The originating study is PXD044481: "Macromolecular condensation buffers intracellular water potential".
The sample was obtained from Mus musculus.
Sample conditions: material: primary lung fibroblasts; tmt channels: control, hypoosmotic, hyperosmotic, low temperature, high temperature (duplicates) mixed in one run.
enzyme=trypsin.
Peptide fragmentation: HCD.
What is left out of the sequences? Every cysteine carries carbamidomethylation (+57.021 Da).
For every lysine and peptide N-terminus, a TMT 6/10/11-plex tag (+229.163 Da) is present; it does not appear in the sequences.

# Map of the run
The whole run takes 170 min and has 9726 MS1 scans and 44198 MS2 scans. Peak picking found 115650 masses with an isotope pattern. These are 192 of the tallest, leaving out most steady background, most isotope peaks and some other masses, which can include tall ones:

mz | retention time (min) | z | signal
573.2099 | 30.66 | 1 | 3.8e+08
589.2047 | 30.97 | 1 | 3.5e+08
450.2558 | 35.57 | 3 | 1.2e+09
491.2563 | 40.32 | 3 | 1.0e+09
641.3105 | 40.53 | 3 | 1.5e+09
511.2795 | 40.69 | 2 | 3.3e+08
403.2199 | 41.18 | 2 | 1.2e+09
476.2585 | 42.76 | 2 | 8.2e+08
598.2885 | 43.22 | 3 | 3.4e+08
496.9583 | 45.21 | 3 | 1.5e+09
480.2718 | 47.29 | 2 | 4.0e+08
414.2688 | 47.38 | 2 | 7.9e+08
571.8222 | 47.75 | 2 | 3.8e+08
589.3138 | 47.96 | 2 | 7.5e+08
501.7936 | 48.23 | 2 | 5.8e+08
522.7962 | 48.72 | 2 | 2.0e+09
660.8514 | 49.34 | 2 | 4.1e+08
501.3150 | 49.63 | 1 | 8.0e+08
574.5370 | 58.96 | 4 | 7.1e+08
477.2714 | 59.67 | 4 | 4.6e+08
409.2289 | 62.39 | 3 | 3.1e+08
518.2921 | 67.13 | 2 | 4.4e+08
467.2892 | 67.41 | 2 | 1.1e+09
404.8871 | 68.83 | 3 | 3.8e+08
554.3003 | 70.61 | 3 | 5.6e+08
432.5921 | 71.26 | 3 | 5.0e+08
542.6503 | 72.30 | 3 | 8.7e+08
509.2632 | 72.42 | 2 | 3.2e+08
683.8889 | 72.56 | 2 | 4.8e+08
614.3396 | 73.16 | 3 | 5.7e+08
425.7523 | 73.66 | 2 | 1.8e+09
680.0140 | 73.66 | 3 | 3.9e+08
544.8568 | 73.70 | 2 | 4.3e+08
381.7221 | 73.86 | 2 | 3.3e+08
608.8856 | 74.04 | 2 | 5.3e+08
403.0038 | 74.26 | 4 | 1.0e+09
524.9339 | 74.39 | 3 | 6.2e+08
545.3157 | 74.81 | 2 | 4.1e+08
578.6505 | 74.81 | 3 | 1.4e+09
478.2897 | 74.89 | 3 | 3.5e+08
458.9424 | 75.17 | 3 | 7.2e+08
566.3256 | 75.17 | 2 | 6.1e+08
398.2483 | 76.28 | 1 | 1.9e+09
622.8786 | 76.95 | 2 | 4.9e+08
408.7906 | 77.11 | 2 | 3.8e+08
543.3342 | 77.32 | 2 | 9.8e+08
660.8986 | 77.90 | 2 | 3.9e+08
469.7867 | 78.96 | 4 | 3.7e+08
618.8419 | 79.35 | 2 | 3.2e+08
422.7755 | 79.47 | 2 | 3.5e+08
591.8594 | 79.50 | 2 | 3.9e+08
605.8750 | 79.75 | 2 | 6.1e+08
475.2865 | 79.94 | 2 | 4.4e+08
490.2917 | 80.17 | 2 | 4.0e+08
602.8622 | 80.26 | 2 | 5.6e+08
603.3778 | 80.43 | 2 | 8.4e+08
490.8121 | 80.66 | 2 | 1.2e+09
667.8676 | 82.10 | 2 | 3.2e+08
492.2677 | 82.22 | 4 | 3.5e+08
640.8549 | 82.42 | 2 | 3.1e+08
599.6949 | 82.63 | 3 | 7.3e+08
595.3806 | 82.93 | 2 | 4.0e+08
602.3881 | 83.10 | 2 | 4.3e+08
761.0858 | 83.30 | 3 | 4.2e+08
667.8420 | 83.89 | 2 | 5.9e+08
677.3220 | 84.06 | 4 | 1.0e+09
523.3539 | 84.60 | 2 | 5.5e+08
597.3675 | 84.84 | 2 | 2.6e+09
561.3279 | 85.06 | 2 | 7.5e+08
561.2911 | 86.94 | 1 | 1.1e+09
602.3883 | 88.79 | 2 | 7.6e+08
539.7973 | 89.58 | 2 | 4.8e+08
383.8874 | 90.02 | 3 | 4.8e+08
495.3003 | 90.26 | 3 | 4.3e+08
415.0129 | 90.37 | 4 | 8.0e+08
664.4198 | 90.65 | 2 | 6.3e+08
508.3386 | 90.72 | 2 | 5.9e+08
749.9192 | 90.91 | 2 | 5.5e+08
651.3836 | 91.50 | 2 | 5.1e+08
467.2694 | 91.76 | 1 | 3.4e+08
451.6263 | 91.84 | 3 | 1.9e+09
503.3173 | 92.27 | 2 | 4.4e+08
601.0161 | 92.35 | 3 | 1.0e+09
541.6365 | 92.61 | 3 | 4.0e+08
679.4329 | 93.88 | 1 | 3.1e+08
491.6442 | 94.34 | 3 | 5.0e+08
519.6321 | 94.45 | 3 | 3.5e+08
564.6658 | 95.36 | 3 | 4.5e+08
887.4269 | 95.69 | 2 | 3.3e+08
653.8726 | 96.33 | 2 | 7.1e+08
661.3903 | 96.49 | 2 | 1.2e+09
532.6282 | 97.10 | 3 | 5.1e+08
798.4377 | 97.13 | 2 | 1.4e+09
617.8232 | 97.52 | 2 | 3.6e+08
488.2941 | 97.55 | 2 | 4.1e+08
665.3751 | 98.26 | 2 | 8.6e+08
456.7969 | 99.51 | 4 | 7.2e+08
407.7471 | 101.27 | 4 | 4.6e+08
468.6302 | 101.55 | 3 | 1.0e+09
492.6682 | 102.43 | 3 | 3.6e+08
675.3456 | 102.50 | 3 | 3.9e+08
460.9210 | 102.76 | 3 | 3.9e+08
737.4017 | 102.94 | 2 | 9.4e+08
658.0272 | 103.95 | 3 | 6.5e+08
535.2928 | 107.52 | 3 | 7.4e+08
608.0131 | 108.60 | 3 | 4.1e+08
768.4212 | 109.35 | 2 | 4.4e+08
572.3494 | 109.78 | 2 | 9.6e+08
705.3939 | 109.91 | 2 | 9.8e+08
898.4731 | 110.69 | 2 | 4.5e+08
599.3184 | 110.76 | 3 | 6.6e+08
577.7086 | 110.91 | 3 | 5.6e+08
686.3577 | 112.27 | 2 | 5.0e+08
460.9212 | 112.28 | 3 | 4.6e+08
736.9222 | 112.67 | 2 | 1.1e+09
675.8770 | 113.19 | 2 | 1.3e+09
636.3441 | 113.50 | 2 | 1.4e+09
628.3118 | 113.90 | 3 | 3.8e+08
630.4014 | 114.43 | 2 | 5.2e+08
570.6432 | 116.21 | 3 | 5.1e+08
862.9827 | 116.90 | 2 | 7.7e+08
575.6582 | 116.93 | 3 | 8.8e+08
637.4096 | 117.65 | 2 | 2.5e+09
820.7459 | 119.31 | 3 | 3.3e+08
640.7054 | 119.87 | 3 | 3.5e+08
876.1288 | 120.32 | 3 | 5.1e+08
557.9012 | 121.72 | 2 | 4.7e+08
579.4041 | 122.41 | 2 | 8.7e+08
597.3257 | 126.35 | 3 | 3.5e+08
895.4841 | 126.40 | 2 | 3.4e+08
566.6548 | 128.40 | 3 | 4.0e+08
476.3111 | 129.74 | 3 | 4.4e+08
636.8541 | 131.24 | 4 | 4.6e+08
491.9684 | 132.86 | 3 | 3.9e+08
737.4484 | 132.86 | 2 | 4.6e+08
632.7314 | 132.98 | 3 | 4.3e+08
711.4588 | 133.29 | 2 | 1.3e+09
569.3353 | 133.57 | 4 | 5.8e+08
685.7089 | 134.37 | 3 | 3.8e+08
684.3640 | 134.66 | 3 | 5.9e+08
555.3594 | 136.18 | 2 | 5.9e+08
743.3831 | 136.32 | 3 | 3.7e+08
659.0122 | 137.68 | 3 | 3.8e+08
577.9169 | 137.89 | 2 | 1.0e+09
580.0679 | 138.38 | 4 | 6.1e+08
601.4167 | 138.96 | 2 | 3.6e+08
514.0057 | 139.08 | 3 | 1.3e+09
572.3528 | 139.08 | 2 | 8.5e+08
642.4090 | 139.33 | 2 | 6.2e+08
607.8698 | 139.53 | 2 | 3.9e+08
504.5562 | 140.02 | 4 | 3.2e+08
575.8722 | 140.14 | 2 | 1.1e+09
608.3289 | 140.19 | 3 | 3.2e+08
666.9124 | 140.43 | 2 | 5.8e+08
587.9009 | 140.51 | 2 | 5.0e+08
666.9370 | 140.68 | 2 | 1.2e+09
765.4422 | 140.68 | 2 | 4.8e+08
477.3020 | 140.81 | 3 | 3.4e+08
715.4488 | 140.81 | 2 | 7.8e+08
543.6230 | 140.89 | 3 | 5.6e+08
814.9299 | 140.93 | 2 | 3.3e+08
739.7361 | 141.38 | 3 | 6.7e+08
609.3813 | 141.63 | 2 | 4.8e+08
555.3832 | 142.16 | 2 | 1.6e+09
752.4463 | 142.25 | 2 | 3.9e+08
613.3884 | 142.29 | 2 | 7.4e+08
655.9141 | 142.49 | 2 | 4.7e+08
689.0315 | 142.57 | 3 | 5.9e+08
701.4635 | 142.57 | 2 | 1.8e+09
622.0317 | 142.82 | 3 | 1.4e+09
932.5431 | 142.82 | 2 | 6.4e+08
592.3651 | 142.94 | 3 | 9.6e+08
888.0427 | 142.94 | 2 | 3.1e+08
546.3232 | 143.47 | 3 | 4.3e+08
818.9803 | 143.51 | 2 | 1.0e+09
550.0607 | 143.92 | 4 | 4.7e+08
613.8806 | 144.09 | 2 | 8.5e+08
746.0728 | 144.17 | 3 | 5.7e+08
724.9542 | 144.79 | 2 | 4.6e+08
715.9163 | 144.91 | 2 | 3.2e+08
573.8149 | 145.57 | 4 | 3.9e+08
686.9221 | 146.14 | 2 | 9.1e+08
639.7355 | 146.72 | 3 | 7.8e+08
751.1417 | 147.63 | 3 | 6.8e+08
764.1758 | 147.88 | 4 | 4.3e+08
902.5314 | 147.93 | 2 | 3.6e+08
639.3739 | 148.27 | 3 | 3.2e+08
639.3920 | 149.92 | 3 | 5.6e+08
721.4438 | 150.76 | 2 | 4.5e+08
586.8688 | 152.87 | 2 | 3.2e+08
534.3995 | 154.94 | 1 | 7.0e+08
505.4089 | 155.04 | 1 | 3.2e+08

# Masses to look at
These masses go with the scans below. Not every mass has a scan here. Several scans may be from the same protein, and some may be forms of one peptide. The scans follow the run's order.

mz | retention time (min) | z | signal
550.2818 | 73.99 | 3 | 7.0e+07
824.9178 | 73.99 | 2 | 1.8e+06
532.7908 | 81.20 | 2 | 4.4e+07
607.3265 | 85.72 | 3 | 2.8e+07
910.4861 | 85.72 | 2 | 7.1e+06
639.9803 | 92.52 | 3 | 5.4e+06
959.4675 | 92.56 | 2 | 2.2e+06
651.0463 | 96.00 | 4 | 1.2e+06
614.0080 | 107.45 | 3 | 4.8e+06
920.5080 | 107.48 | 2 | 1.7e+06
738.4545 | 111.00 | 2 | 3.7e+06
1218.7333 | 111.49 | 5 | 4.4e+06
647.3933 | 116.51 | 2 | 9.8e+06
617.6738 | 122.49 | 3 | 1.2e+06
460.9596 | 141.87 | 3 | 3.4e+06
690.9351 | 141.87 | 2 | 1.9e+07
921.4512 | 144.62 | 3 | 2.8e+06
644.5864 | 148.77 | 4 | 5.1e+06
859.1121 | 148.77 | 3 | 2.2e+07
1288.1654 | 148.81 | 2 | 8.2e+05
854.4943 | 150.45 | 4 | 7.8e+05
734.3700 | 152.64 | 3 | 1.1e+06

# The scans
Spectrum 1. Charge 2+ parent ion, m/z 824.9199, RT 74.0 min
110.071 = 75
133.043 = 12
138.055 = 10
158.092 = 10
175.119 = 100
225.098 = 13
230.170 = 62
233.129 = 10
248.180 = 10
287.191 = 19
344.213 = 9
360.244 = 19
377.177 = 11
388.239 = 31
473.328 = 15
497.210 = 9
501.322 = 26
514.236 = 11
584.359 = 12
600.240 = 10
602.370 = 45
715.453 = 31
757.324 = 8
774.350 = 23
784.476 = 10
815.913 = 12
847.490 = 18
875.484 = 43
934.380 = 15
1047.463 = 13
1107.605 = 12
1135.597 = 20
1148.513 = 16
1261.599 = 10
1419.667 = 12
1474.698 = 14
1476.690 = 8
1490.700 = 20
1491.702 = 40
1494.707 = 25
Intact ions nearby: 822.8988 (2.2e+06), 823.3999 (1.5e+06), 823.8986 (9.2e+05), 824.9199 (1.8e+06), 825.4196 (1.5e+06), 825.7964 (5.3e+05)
Marked peaks: y1 +R 175.12 | y3 +SD 377.18 | y4 +H 514.24 | y6 +PY 774.35 | y7 +C 934.38 | y8 +L 1047.46 | y9 +T 1148.51 | y10 +L 1261.60 | b1 +G 287.19 | b2 +T 388.24 | b3 +L 501.32 | b4 +T 602.37 | b5 +L 715.45 | b6 +C 875.48 | b8 +PY 1135.60 | y1-NH3 158.09 | y4-NH3 497.21 | y6-NH3 757.32 | b4-H2O 584.36 | a2 360.24 | a3 473.33 | a6 847.49 | a8 1107.61 | parent-H2O++ 815.91 | int HS 225.10 | int PYHSD 600.24 | imm. H 110.07 | imm. C(cam) 133.04 | cleaved tag 230.17
Hits:
1) GTLTLCPYHSDR (confidence 99%)
Protein: 26S proteasome non-ATPase regulatory subunit 2 (Psmd2, Q8VDM4)

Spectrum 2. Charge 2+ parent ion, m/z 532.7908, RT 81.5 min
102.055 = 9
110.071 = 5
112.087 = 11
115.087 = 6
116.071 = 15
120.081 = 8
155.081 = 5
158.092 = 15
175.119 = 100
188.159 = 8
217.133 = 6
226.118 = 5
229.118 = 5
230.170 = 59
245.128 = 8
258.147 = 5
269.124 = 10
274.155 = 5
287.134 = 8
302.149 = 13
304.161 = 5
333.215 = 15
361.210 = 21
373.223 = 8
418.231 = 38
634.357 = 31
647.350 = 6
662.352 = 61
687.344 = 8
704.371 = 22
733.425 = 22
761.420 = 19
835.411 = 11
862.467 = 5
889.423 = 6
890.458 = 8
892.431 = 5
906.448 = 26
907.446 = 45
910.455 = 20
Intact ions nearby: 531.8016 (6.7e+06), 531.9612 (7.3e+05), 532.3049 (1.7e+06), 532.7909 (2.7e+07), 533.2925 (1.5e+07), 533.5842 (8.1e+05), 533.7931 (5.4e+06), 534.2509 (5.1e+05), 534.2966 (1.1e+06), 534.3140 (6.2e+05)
Marked peaks: y1 +R 175.12 | y2 +E 304.16 | y5 +PFV 647.35 | y6 +G 704.37 | b1 +M 361.21 | b2 +G 418.23 | b4 +PF 662.35 | b5 +V 761.42 | b6 +E 890.46 | y1-NH3 158.09 | y2-NH3 287.13 | y6-NH3 687.34 | a1 333.22 | a4 634.36 | a5 733.43 | a6 862.47 | int GP 155.08 | int PF-CO 217.13 | int VE 229.12 | int PF 245.13 | int GPF 302.15 | imm. E 102.06 | imm. R-NH3 112.09 | imm. F 120.08 | cleaved tag 230.17
Hits:
1) MGPFVER (confidence 99%)
Protein: EH domain-containing protein 2 (Ehd2, Q8BH64)

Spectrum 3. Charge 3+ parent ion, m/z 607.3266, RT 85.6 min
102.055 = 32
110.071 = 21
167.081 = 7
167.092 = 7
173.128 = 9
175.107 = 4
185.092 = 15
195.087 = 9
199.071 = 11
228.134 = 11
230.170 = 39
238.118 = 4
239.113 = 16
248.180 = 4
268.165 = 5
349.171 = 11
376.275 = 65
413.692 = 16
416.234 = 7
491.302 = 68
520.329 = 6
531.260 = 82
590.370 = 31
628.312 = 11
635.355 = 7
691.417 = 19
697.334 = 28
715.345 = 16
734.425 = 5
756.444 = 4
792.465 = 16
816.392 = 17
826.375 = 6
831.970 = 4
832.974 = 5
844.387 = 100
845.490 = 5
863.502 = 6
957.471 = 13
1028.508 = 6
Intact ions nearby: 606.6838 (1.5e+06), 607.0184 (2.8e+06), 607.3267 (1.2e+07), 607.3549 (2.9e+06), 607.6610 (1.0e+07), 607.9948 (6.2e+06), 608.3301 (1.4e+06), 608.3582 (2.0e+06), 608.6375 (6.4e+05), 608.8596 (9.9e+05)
Marked peaks: y1 +K 376.28 | y2 +D 491.30 | y3 +V 590.37 | y4 +T 691.42 | y5 +T 792.47 | y6 +A 863.50 | b2 +GE 416.23 | b3 +D 531.26 | b4 +P 628.31 | b5 +S 715.35 | b6 +E 844.39 | b7 +L 957.47 | b8 +A 1028.51 | y6-H2O 845.49 | b5-H2O 697.33 | b6-H2O 826.38 | a6 816.39 | int PS-H2O 167.08 | int PS 185.09 | imm. E 102.06 | cleaved tag 230.17
Hits:
1) GEDPSELATTVDK (confidence 99%)
Protein: LEM domain-containing protein 2 (Lemd2, Q6DVA0)

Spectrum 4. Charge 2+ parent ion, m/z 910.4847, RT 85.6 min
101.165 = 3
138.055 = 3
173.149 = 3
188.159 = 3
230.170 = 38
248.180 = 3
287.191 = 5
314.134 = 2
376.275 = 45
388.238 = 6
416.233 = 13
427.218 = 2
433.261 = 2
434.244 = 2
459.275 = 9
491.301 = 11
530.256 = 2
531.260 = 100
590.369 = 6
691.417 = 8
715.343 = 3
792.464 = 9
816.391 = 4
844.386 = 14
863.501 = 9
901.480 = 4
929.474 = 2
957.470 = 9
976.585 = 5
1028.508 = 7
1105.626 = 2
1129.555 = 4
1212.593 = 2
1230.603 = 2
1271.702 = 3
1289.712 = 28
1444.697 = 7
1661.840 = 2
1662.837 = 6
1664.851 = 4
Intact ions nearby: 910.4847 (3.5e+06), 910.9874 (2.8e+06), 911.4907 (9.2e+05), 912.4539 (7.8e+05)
Same neutral mass as scan 3, at another charge and at about the same time. The peaks in common include that scan's b7, b8, y1, y2, y3, y4, y5 and y6.
Marked peaks: y1 +K 376.28 | y2 +D 491.30 | y3 +V 590.37 | y4 +T 691.42 | y5 +T 792.46 | y6 +A 863.50 | y7 +L 976.59 | y8 +E 1105.63 | y10 +PS 1289.71 | b1 +G 287.19 | b2 +E 416.23 | b3 +D 531.26 | b5 +PS 715.34 | b6 +E 844.39 | b7 +L 957.47 | b8 +A 1028.51 | b9 +T 1129.56 | b10 +T 1230.60 | b12 +VD 1444.70 | y10-H2O 1271.70 | b10-H2O 1212.59 | a2 388.24 | a6 816.39 | a7 929.47 | parent-H2O++ 901.48 | int PSE 314.13 | int PSEL 427.22 | cleaved tag 230.17
Hits:
1) GEDPSELATTVDK (confidence 99%)
Protein: LEM domain-containing protein 2 (Lemd2, Q6DVA0)

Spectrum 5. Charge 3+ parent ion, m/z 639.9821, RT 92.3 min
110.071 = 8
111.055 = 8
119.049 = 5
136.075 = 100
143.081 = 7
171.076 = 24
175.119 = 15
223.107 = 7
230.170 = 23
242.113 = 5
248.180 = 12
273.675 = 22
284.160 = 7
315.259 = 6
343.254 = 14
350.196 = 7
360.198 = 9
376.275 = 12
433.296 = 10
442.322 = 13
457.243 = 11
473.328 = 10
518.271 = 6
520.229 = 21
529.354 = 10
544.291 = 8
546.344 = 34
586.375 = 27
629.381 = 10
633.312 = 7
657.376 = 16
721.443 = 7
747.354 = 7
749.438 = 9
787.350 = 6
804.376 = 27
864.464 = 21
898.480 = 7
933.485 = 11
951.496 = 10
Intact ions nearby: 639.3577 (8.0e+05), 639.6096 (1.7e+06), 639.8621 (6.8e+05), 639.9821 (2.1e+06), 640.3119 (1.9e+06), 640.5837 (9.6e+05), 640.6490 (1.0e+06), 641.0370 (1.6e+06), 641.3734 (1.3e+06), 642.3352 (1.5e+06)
Marked peaks: y1 +R 175.12 | y3 +GQ 360.20 | y4 +C 520.23 | y5 +I 633.31 | y6 +N 747.35 | y7 +G 804.38 | b1 +L 343.25 | b2 +V 442.32 | b3 +S 529.35 | b4 +G 586.38 | b5 +Y 749.44 | b6 +D 864.46 | b7 +S 951.50 | y7-NH3 787.35 | b7-H2O 933.49 | a1 315.26 | a5 721.44 | imm. Y 136.08 | cleaved tag 230.17
Hits:
1) LVSGYDSYGNICGQR (confidence 99%)
Protein: Choline transporter-like protein 1 (Slc44a1, Q6X893)

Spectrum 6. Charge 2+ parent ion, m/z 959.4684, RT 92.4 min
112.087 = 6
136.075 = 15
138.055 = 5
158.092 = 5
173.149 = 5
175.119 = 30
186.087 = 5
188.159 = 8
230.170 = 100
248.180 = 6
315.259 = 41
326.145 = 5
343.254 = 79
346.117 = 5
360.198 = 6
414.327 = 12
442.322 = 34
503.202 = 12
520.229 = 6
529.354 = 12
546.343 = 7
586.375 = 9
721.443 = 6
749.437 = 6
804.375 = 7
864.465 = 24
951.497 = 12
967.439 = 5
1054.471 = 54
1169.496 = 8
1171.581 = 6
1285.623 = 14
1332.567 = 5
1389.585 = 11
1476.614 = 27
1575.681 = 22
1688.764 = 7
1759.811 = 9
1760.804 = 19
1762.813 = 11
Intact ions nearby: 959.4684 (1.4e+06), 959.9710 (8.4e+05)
The same neutral mass as scan 5, at another charge and at about the same time. Recurring here: that scan's b4, b5, b6, b7, y1, y3, y4 and y7.
Marked peaks: y1 +R 175.12 | y3 +GQ 360.20 | y4 +C 520.23 | y7 +GNI 804.38 | y8 +Y 967.44 | y9 +S 1054.47 | y10 +D 1169.50 | y11 +Y 1332.57 | y12 +G 1389.59 | y13 +S 1476.61 | y14 +V 1575.68 | b1 +L 343.25 | b2 +V 442.32 | b3 +S 529.35 | b4 +G 586.38 | b5 +Y 749.44 | b6 +D 864.47 | b7 +S 951.50 | b9 +YG 1171.58 | b10 +N 1285.62 | y1-NH3 158.09 | y4-NH3 503.20 | a1 315.26 | a2 414.33 | a5 721.44 | int GQ 186.09 | int CGQ 346.12 | imm. R-NH3 112.09 | imm. Y 136.08 | cleaved tag 230.17
Hits:
1) LVSGYDSYGNICGQR (confidence 99%)
Protein: Choline transporter-like protein 1 (Slc44a1, Q6X893)

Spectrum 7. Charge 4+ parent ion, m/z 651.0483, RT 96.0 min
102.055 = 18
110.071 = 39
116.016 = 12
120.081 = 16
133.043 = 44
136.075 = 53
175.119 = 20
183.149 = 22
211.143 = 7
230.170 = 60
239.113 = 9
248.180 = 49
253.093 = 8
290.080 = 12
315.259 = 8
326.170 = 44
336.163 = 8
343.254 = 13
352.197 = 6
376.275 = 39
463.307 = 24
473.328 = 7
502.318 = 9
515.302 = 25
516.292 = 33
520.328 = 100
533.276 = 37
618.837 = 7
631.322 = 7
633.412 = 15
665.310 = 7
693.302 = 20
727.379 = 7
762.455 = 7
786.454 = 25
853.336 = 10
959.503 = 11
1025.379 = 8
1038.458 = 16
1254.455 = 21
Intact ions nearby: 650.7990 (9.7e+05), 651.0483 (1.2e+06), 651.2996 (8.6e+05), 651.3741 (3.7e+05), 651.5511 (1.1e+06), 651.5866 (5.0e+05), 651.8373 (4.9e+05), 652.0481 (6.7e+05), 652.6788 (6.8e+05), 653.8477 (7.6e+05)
Marked peaks: y1 +K 376.28 | y2 +S 463.31 | y3 +G 520.33 | y4 +I 633.41 | y5 +E 762.46 | b3 +STD 533.28 | b4 +C 693.30 | b5 +C 853.34 | b7 +GD 1025.38 | b9 +ND 1254.46 | y3-H2O 502.32 | a4 665.31 | int DPI 326.17 | imm. E 102.06 | imm. C(cam) 133.04 | cleaved tag 230.17
Hits:
1) STDCCGDNDPIDVCEIGSK picked at isotope +1 (confidence 99%)
Protein: Inorganic pyrophosphatase 2, mitochondrial (Ppa2, Q91VM9)

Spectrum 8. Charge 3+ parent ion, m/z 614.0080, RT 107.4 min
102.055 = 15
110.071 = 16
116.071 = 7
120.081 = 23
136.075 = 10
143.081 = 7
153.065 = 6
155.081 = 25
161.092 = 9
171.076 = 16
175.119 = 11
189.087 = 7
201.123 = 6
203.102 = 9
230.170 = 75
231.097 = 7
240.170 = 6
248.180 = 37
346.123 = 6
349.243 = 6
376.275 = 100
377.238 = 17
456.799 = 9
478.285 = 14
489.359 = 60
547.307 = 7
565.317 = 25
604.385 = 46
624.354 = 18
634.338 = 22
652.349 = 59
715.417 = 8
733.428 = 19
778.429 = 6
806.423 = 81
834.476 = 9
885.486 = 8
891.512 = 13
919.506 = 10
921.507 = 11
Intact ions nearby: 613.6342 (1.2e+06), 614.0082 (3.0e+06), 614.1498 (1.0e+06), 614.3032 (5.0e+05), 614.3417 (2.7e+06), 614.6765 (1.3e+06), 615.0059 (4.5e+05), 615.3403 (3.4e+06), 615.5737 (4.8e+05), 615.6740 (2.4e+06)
Marked peaks: y1 +K 376.28 | y2 +L 489.36 | y3 +D 604.39 | y4 +E 733.43 | y5 +T 834.48 | y6 +S 921.51 | b1 +F 377.24 | b2 +T 478.29 | b3 +S 565.32 | b4 +S 652.35 | b6 +PG 806.42 | b7 +L 919.51 | y4-H2O 715.42 | b3-H2O 547.31 | b4-H2O 634.34 | a1 349.24 | a4 624.35 | a6 778.43 | a7 891.51 | int PG 155.08 | int TS-CO 161.09 | int TS-H2O 171.08 | int TS 189.09 | int LS 201.12 | int TE-CO 203.10 | int TE 231.10 | int TED 346.12 | imm. E 102.06 | imm. F 120.08 | cleaved tag 230.17
Hits:
1) FTSSPGLSTEDLK (confidence 99%)
Protein: Peripheral plasma membrane protein CASK (Cask, O70589)

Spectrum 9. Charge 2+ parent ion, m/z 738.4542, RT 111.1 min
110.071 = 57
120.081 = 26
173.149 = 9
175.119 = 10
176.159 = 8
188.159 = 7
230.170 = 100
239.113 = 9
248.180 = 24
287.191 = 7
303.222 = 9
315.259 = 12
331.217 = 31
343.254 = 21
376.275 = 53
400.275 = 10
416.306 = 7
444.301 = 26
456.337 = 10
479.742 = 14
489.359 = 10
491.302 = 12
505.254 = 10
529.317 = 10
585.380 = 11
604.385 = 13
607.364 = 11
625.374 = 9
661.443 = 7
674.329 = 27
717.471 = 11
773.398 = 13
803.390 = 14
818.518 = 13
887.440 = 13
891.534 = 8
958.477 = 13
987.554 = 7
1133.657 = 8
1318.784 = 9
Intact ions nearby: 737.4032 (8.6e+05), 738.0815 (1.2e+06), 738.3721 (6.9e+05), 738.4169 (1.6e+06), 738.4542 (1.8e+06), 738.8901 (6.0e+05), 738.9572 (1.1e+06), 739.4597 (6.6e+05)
Marked peaks: y1 +K 376.28 | y2 +L 489.36 | y4 +TA 661.44 | y6 +TE 891.53 | y8 +LE 1133.66 | b1 +L 343.25 | b2 +L 456.34 | b3 +E 585.38 | b7 987.55 | a1 315.26 | cleaved tag 230.17
Hits:
1) LLETETALK (confidence 99%)
Protein: Rho GTPase-activating protein 29 (Arhgap29, Q8CGF1)

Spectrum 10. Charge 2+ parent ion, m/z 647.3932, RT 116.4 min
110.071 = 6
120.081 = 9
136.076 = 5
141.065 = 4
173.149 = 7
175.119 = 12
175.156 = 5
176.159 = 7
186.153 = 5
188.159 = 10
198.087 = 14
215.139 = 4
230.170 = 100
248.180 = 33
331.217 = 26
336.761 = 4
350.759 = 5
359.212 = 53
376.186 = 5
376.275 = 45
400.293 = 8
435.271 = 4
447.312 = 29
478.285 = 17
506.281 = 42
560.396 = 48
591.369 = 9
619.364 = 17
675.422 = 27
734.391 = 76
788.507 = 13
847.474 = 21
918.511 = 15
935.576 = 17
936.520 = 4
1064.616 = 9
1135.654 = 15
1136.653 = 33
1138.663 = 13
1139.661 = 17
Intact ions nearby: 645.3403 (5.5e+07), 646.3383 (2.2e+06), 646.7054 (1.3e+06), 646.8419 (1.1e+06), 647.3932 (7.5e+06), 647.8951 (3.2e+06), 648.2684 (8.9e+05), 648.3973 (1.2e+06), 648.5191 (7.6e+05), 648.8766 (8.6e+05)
Marked peaks: y1 +K 376.28 | y2 +A 447.31 | y3 +L 560.40 | y4 +D 675.42 | y5 +I 788.51 | y6 +F 935.58 | b1 +E 359.21 | b2 +F 506.28 | b3 +I 619.36 | b4 +D 734.39 | b5 +L 847.47 | b6 +A 918.51 | a1 331.22 | a2 478.29 | a3 591.37 | int FID 376.19 | imm. F 120.08 | cleaved tag 230.17
Hits:
1) EFIDLAK (confidence 99%)
Protein: Rho GTPase-activating protein 29 (Arhgap29, Q8CGF1)

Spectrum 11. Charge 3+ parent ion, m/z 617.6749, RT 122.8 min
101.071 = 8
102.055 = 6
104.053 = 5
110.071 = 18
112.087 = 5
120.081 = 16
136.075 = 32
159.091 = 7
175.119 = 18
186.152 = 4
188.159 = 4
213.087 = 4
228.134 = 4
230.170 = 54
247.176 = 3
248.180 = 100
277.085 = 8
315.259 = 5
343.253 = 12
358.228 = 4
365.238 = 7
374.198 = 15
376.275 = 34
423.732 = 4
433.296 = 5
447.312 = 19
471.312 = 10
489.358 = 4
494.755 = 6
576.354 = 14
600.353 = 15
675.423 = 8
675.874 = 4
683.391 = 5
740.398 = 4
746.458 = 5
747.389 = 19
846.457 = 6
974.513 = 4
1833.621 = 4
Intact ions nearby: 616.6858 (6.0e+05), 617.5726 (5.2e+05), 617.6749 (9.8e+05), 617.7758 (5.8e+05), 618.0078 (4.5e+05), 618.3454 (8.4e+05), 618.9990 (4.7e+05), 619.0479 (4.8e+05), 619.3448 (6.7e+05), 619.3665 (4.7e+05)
Marked peaks: y1 +K 376.28 | y2 +A 447.31 | y3 +E 576.35 | y4 +V 675.42 | y5 +A 746.46 | b2 +GA 358.23 | b3 +L 471.31 | b4 +E 600.35 | b5 +M[Oxidation] 747.39 | b6 +V 846.46 | b7 +Q 974.51 | b5-CH4SO 683.39 | imm. Q 101.07 | imm. E 102.06 | imm. M 104.05 | cleaved tag 230.17
Hits:
1) GALEM[Oxidation]VQMAVEAK (confidence 99%)
Protein: Trafficking protein particle complex subunit 3 (Trappc3, O55013)

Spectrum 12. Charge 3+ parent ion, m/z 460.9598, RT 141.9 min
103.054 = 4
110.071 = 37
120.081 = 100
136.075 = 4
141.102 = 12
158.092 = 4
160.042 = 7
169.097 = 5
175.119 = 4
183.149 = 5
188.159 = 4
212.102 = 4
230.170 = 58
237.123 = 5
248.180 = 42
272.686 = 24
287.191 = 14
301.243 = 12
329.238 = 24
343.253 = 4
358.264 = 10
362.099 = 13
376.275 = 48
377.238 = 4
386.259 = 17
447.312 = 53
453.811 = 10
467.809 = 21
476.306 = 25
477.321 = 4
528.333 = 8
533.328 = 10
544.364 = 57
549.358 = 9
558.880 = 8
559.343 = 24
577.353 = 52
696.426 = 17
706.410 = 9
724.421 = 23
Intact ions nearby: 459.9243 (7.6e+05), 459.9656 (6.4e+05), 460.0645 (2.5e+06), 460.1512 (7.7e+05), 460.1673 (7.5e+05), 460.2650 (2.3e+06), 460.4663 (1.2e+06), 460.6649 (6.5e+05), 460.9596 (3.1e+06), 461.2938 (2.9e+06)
Marked peaks: y1 +K 376.28 | y2 +A 447.31 | y3 +P 544.36 | y3++ 272.69 | b1 +V 329.24 | b2 +F 476.31 | b3 +T 577.35 | b4 +F 724.42 | y1-H2O 358.26 | b3-H2O 559.34 | b4-H2O 706.41 | a1 301.24 | a3 549.36 | a4 696.43 | int PA-CO 141.10 | int PA 169.10 | imm. F 120.08 | cleaved tag 230.17
Hits:
1) VFTFLPAK (confidence 99%)
Protein: F-box only protein 22 (Fbxo22, Q78JE5)

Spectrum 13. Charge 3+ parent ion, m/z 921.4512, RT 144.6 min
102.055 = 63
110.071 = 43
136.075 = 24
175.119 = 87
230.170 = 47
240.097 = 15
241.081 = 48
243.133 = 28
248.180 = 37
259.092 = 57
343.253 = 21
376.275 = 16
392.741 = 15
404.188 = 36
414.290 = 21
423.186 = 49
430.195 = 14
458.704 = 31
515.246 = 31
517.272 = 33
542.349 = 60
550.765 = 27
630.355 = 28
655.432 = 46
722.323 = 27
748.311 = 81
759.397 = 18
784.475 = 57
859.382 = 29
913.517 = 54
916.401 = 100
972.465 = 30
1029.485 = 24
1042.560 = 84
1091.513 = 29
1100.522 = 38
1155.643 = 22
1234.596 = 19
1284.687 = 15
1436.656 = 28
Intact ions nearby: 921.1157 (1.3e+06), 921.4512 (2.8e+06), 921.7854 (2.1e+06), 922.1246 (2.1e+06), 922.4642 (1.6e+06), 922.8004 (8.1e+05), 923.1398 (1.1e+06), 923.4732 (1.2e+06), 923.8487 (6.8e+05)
Marked peaks: y1 +R 175.12 | y6 722.32 | y7 +H 859.38 | y7++ 430.20 | y8 +L 972.47 | y10 +YV 1234.60 | y12 +SD 1436.66 | b4 748.31 | b6 +PA 916.40 | b7 +L 1029.49 | b8 +A 1100.52 | imm. E 102.06 | imm. H 110.07 | imm. Y 136.08 | cleaved tag 230.17
Hits:
1) NECDPALALLSDYVLHNSNTMR (confidence 90%)
Protein: 26S proteasome non-ATPase regulatory subunit 2 (Psmd2, Q8VDM4)
Probably co-isolated: IAQLEEELEEEQSNMELLNDR [z=3] - y3 404.19 | b2 414.29 | y4 517.27 | b3 542.35 | y5 630.36 | b4 655.43 | y6 759.40 | b5 784.48 | b6 913.52 | b7 1042.56 | y9 1091.51 | b8 1155.64 | b9 1284.69

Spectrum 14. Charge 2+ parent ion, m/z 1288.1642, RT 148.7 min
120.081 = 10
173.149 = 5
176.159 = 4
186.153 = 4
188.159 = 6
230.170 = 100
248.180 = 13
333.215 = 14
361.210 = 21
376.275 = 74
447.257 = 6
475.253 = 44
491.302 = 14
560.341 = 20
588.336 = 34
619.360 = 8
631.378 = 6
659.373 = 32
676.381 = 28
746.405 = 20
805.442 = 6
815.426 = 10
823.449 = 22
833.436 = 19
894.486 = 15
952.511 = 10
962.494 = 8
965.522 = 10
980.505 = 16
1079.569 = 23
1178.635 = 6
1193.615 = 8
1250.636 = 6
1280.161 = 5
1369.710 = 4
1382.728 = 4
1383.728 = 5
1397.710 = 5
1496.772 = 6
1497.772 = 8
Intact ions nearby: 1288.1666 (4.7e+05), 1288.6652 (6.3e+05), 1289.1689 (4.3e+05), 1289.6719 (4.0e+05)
Marked peaks: y1 +K 376.28 | y2 +D 491.30 | y3 +Q 619.36 | y4 +G 676.38 | y5 +F 823.45 | y6 +A 894.49 | y7 +A 965.52 | y9 +VN 1178.64 | y11 +GF 1382.73 | b1 +M 361.21 | b2 +N 475.25 | b3 +L 588.34 | b4 +A 659.37 | b5 +S 746.41 | b6 +S 833.44 | b7 +F 980.51 | b8 +V 1079.57 | b9 +N 1193.62 | b10 +G 1250.64 | b11 +F 1397.71 | b12 +V 1496.77 | y5-H2O 805.44 | b6-H2O 815.43 | b7-H2O 962.49 | a1 333.22 | a2 447.26 | a3 560.34 | a4 631.38 | a7 952.51 | a11 1369.71 | imm. F 120.08 | cleaved tag 230.17 | y11 M+1 1383.73 | b12 M+1 1497.77
Hits:
1) MNLASSFVNGFVNAAFGQDK (confidence 90%)
Protein: 26S proteasome non-ATPase regulatory subunit 2 (Psmd2, Q8VDM4)

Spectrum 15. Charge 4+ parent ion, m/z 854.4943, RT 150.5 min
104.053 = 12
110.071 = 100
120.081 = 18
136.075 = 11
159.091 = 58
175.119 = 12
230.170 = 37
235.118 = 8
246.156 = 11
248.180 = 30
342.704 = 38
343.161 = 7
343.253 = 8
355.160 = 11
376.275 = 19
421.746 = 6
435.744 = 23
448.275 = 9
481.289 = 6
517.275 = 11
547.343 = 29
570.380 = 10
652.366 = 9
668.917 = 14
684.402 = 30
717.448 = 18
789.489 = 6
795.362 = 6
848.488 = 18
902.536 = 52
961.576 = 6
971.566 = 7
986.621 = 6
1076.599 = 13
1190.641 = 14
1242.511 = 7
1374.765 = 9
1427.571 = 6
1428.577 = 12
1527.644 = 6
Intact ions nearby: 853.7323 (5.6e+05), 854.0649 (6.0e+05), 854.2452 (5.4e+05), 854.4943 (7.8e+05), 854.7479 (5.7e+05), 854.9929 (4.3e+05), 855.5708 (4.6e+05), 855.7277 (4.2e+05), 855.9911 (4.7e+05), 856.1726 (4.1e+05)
Marked peaks: y1 +K 376.28 | y6 986.62 | y9++ +PPR 668.92 | y11++ +QL 789.49 | y13++ +PE 902.54 | b1 +L 343.25 | b3 +LN 570.38 | b4 +F 717.45 | b5 +M 848.49 | b6 +L 961.58 | b7 +D 1076.60 | b8 +N 1190.64 | b10 +LA 1374.77 | int HP 235.12 | int LDN 343.16 | int PEQ 355.16 | imm. M 104.05 | imm. H 110.07 | imm. F 120.08 | imm. W 159.09 | cleaved tag 230.17
Hits:
1) LLNFMLDNLAVHPEQLPPRPWITLK picked at isotope +1 (confidence 99%)
Protein: CCR4-NOT transcription complex subunit 6-like (Cnot6l, Q8VEG6)

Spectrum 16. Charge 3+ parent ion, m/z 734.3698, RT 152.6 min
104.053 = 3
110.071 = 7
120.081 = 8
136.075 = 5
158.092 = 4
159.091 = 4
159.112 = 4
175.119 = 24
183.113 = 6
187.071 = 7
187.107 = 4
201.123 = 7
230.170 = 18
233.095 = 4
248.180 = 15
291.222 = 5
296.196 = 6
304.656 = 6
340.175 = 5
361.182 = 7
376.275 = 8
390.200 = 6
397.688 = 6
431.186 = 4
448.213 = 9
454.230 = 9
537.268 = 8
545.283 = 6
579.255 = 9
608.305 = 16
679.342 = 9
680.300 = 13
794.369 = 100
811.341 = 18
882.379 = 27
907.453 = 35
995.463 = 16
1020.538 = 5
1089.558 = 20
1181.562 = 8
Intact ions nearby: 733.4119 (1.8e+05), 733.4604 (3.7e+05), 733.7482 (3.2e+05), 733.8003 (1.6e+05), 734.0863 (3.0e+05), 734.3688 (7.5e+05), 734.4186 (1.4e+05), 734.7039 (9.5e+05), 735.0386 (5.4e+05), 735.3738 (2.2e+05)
Marked peaks: y1 +R 175.12 | y3 +GE 361.18 | y4 +S 448.21 | y5 +M 579.26 | y6 +T 680.30 | y7 +M 811.34 | y8 +A 882.38 | y9 +L 995.46 | y11 +SV 1181.56 | b1 +C 390.20 | b2 +F 537.27 | b3 +A 608.31 | b4 +A 679.34 | b5 +D 794.37 | b6 +I 907.45 | b7 +I 1020.54 | y1-NH3 158.09 | y4-NH3 431.19 | b8-H2O 1089.56 | int SV-CO 159.11 | int IS-H2O 183.11 | int AD 187.07 | int SV 187.11 | int IS 201.12 | int MT 233.10 | imm. M 104.05 | imm. F 120.08 | cleaved tag 230.17
Hits:
1) CFAADIISVLAMTMSGER (confidence 99%)
Protein: 26S proteasome non-ATPase regulatory subunit 2 (Psmd2, Q8VDM4)

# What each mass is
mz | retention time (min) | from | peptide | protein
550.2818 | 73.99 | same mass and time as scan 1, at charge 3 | GTLTLCPYHSDR | Psmd2
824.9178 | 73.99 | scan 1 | GTLTLCPYHSDR | Psmd2
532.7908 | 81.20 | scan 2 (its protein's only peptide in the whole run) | MGPFVER | Ehd2 (rests on one peptide)
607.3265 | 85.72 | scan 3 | GEDPSELATTVDK | Lemd2
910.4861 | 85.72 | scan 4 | GEDPSELATTVDK | Lemd2
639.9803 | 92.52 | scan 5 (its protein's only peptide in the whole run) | LVSGYDSYGNICGQR | Slc44a1 (rests on one peptide)
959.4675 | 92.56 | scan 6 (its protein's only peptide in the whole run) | LVSGYDSYGNICGQR | Slc44a1 (rests on one peptide)
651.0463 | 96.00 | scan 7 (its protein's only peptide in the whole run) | STDCCGDNDPIDVCEIGSK picked at isotope +1 | Ppa2 (rests on one peptide)
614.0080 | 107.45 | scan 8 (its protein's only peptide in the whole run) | FTSSPGLSTEDLK | Cask (rests on one peptide)
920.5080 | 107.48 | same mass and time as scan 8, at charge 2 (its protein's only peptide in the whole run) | FTSSPGLSTEDLK | Cask (rests on one peptide)
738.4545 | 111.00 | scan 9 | LLETETALK | Arhgap29
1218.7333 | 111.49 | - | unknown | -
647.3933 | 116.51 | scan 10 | EFIDLAK | Arhgap29
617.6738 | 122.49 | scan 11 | GALEM[Oxidation]VQMAVEAK | Trappc3
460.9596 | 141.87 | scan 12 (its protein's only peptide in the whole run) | VFTFLPAK | Fbxo22 (rests on one peptide)
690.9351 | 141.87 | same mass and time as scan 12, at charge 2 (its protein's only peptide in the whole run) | VFTFLPAK | Fbxo22 (rests on one peptide)
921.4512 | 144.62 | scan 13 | NECDPALALLSDYVLHNSNTMR | Psmd2
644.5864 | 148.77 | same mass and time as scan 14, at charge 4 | MNLASSFVNGFVNAAFGQDK | Psmd2
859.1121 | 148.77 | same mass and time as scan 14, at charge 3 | MNLASSFVNGFVNAAFGQDK | Psmd2
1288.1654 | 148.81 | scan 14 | MNLASSFVNGFVNAAFGQDK | Psmd2
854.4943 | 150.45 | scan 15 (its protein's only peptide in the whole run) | LLNFMLDNLAVHPEQLPPRPWITLK picked at isotope +1 | Cnot6l (rests on one peptide)
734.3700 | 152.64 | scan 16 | CFAADIISVLAMTMSGER | Psmd2

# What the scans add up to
- Scans 1, 13, 14 and 16: 4 peptides of 26S proteasome non-ATPase regulatory subunit 2 (Psmd2, Q8VDM4). These scans cover residues 120-137, 370-389, 457-478 and 774-785 of its 908 residues.
- Scans 9 and 10: 2 peptides of Rho GTPase-activating protein 29 (Arhgap29, Q8CGF1). These scans cover residues 318-326 and 764-770 of its 1266 residues.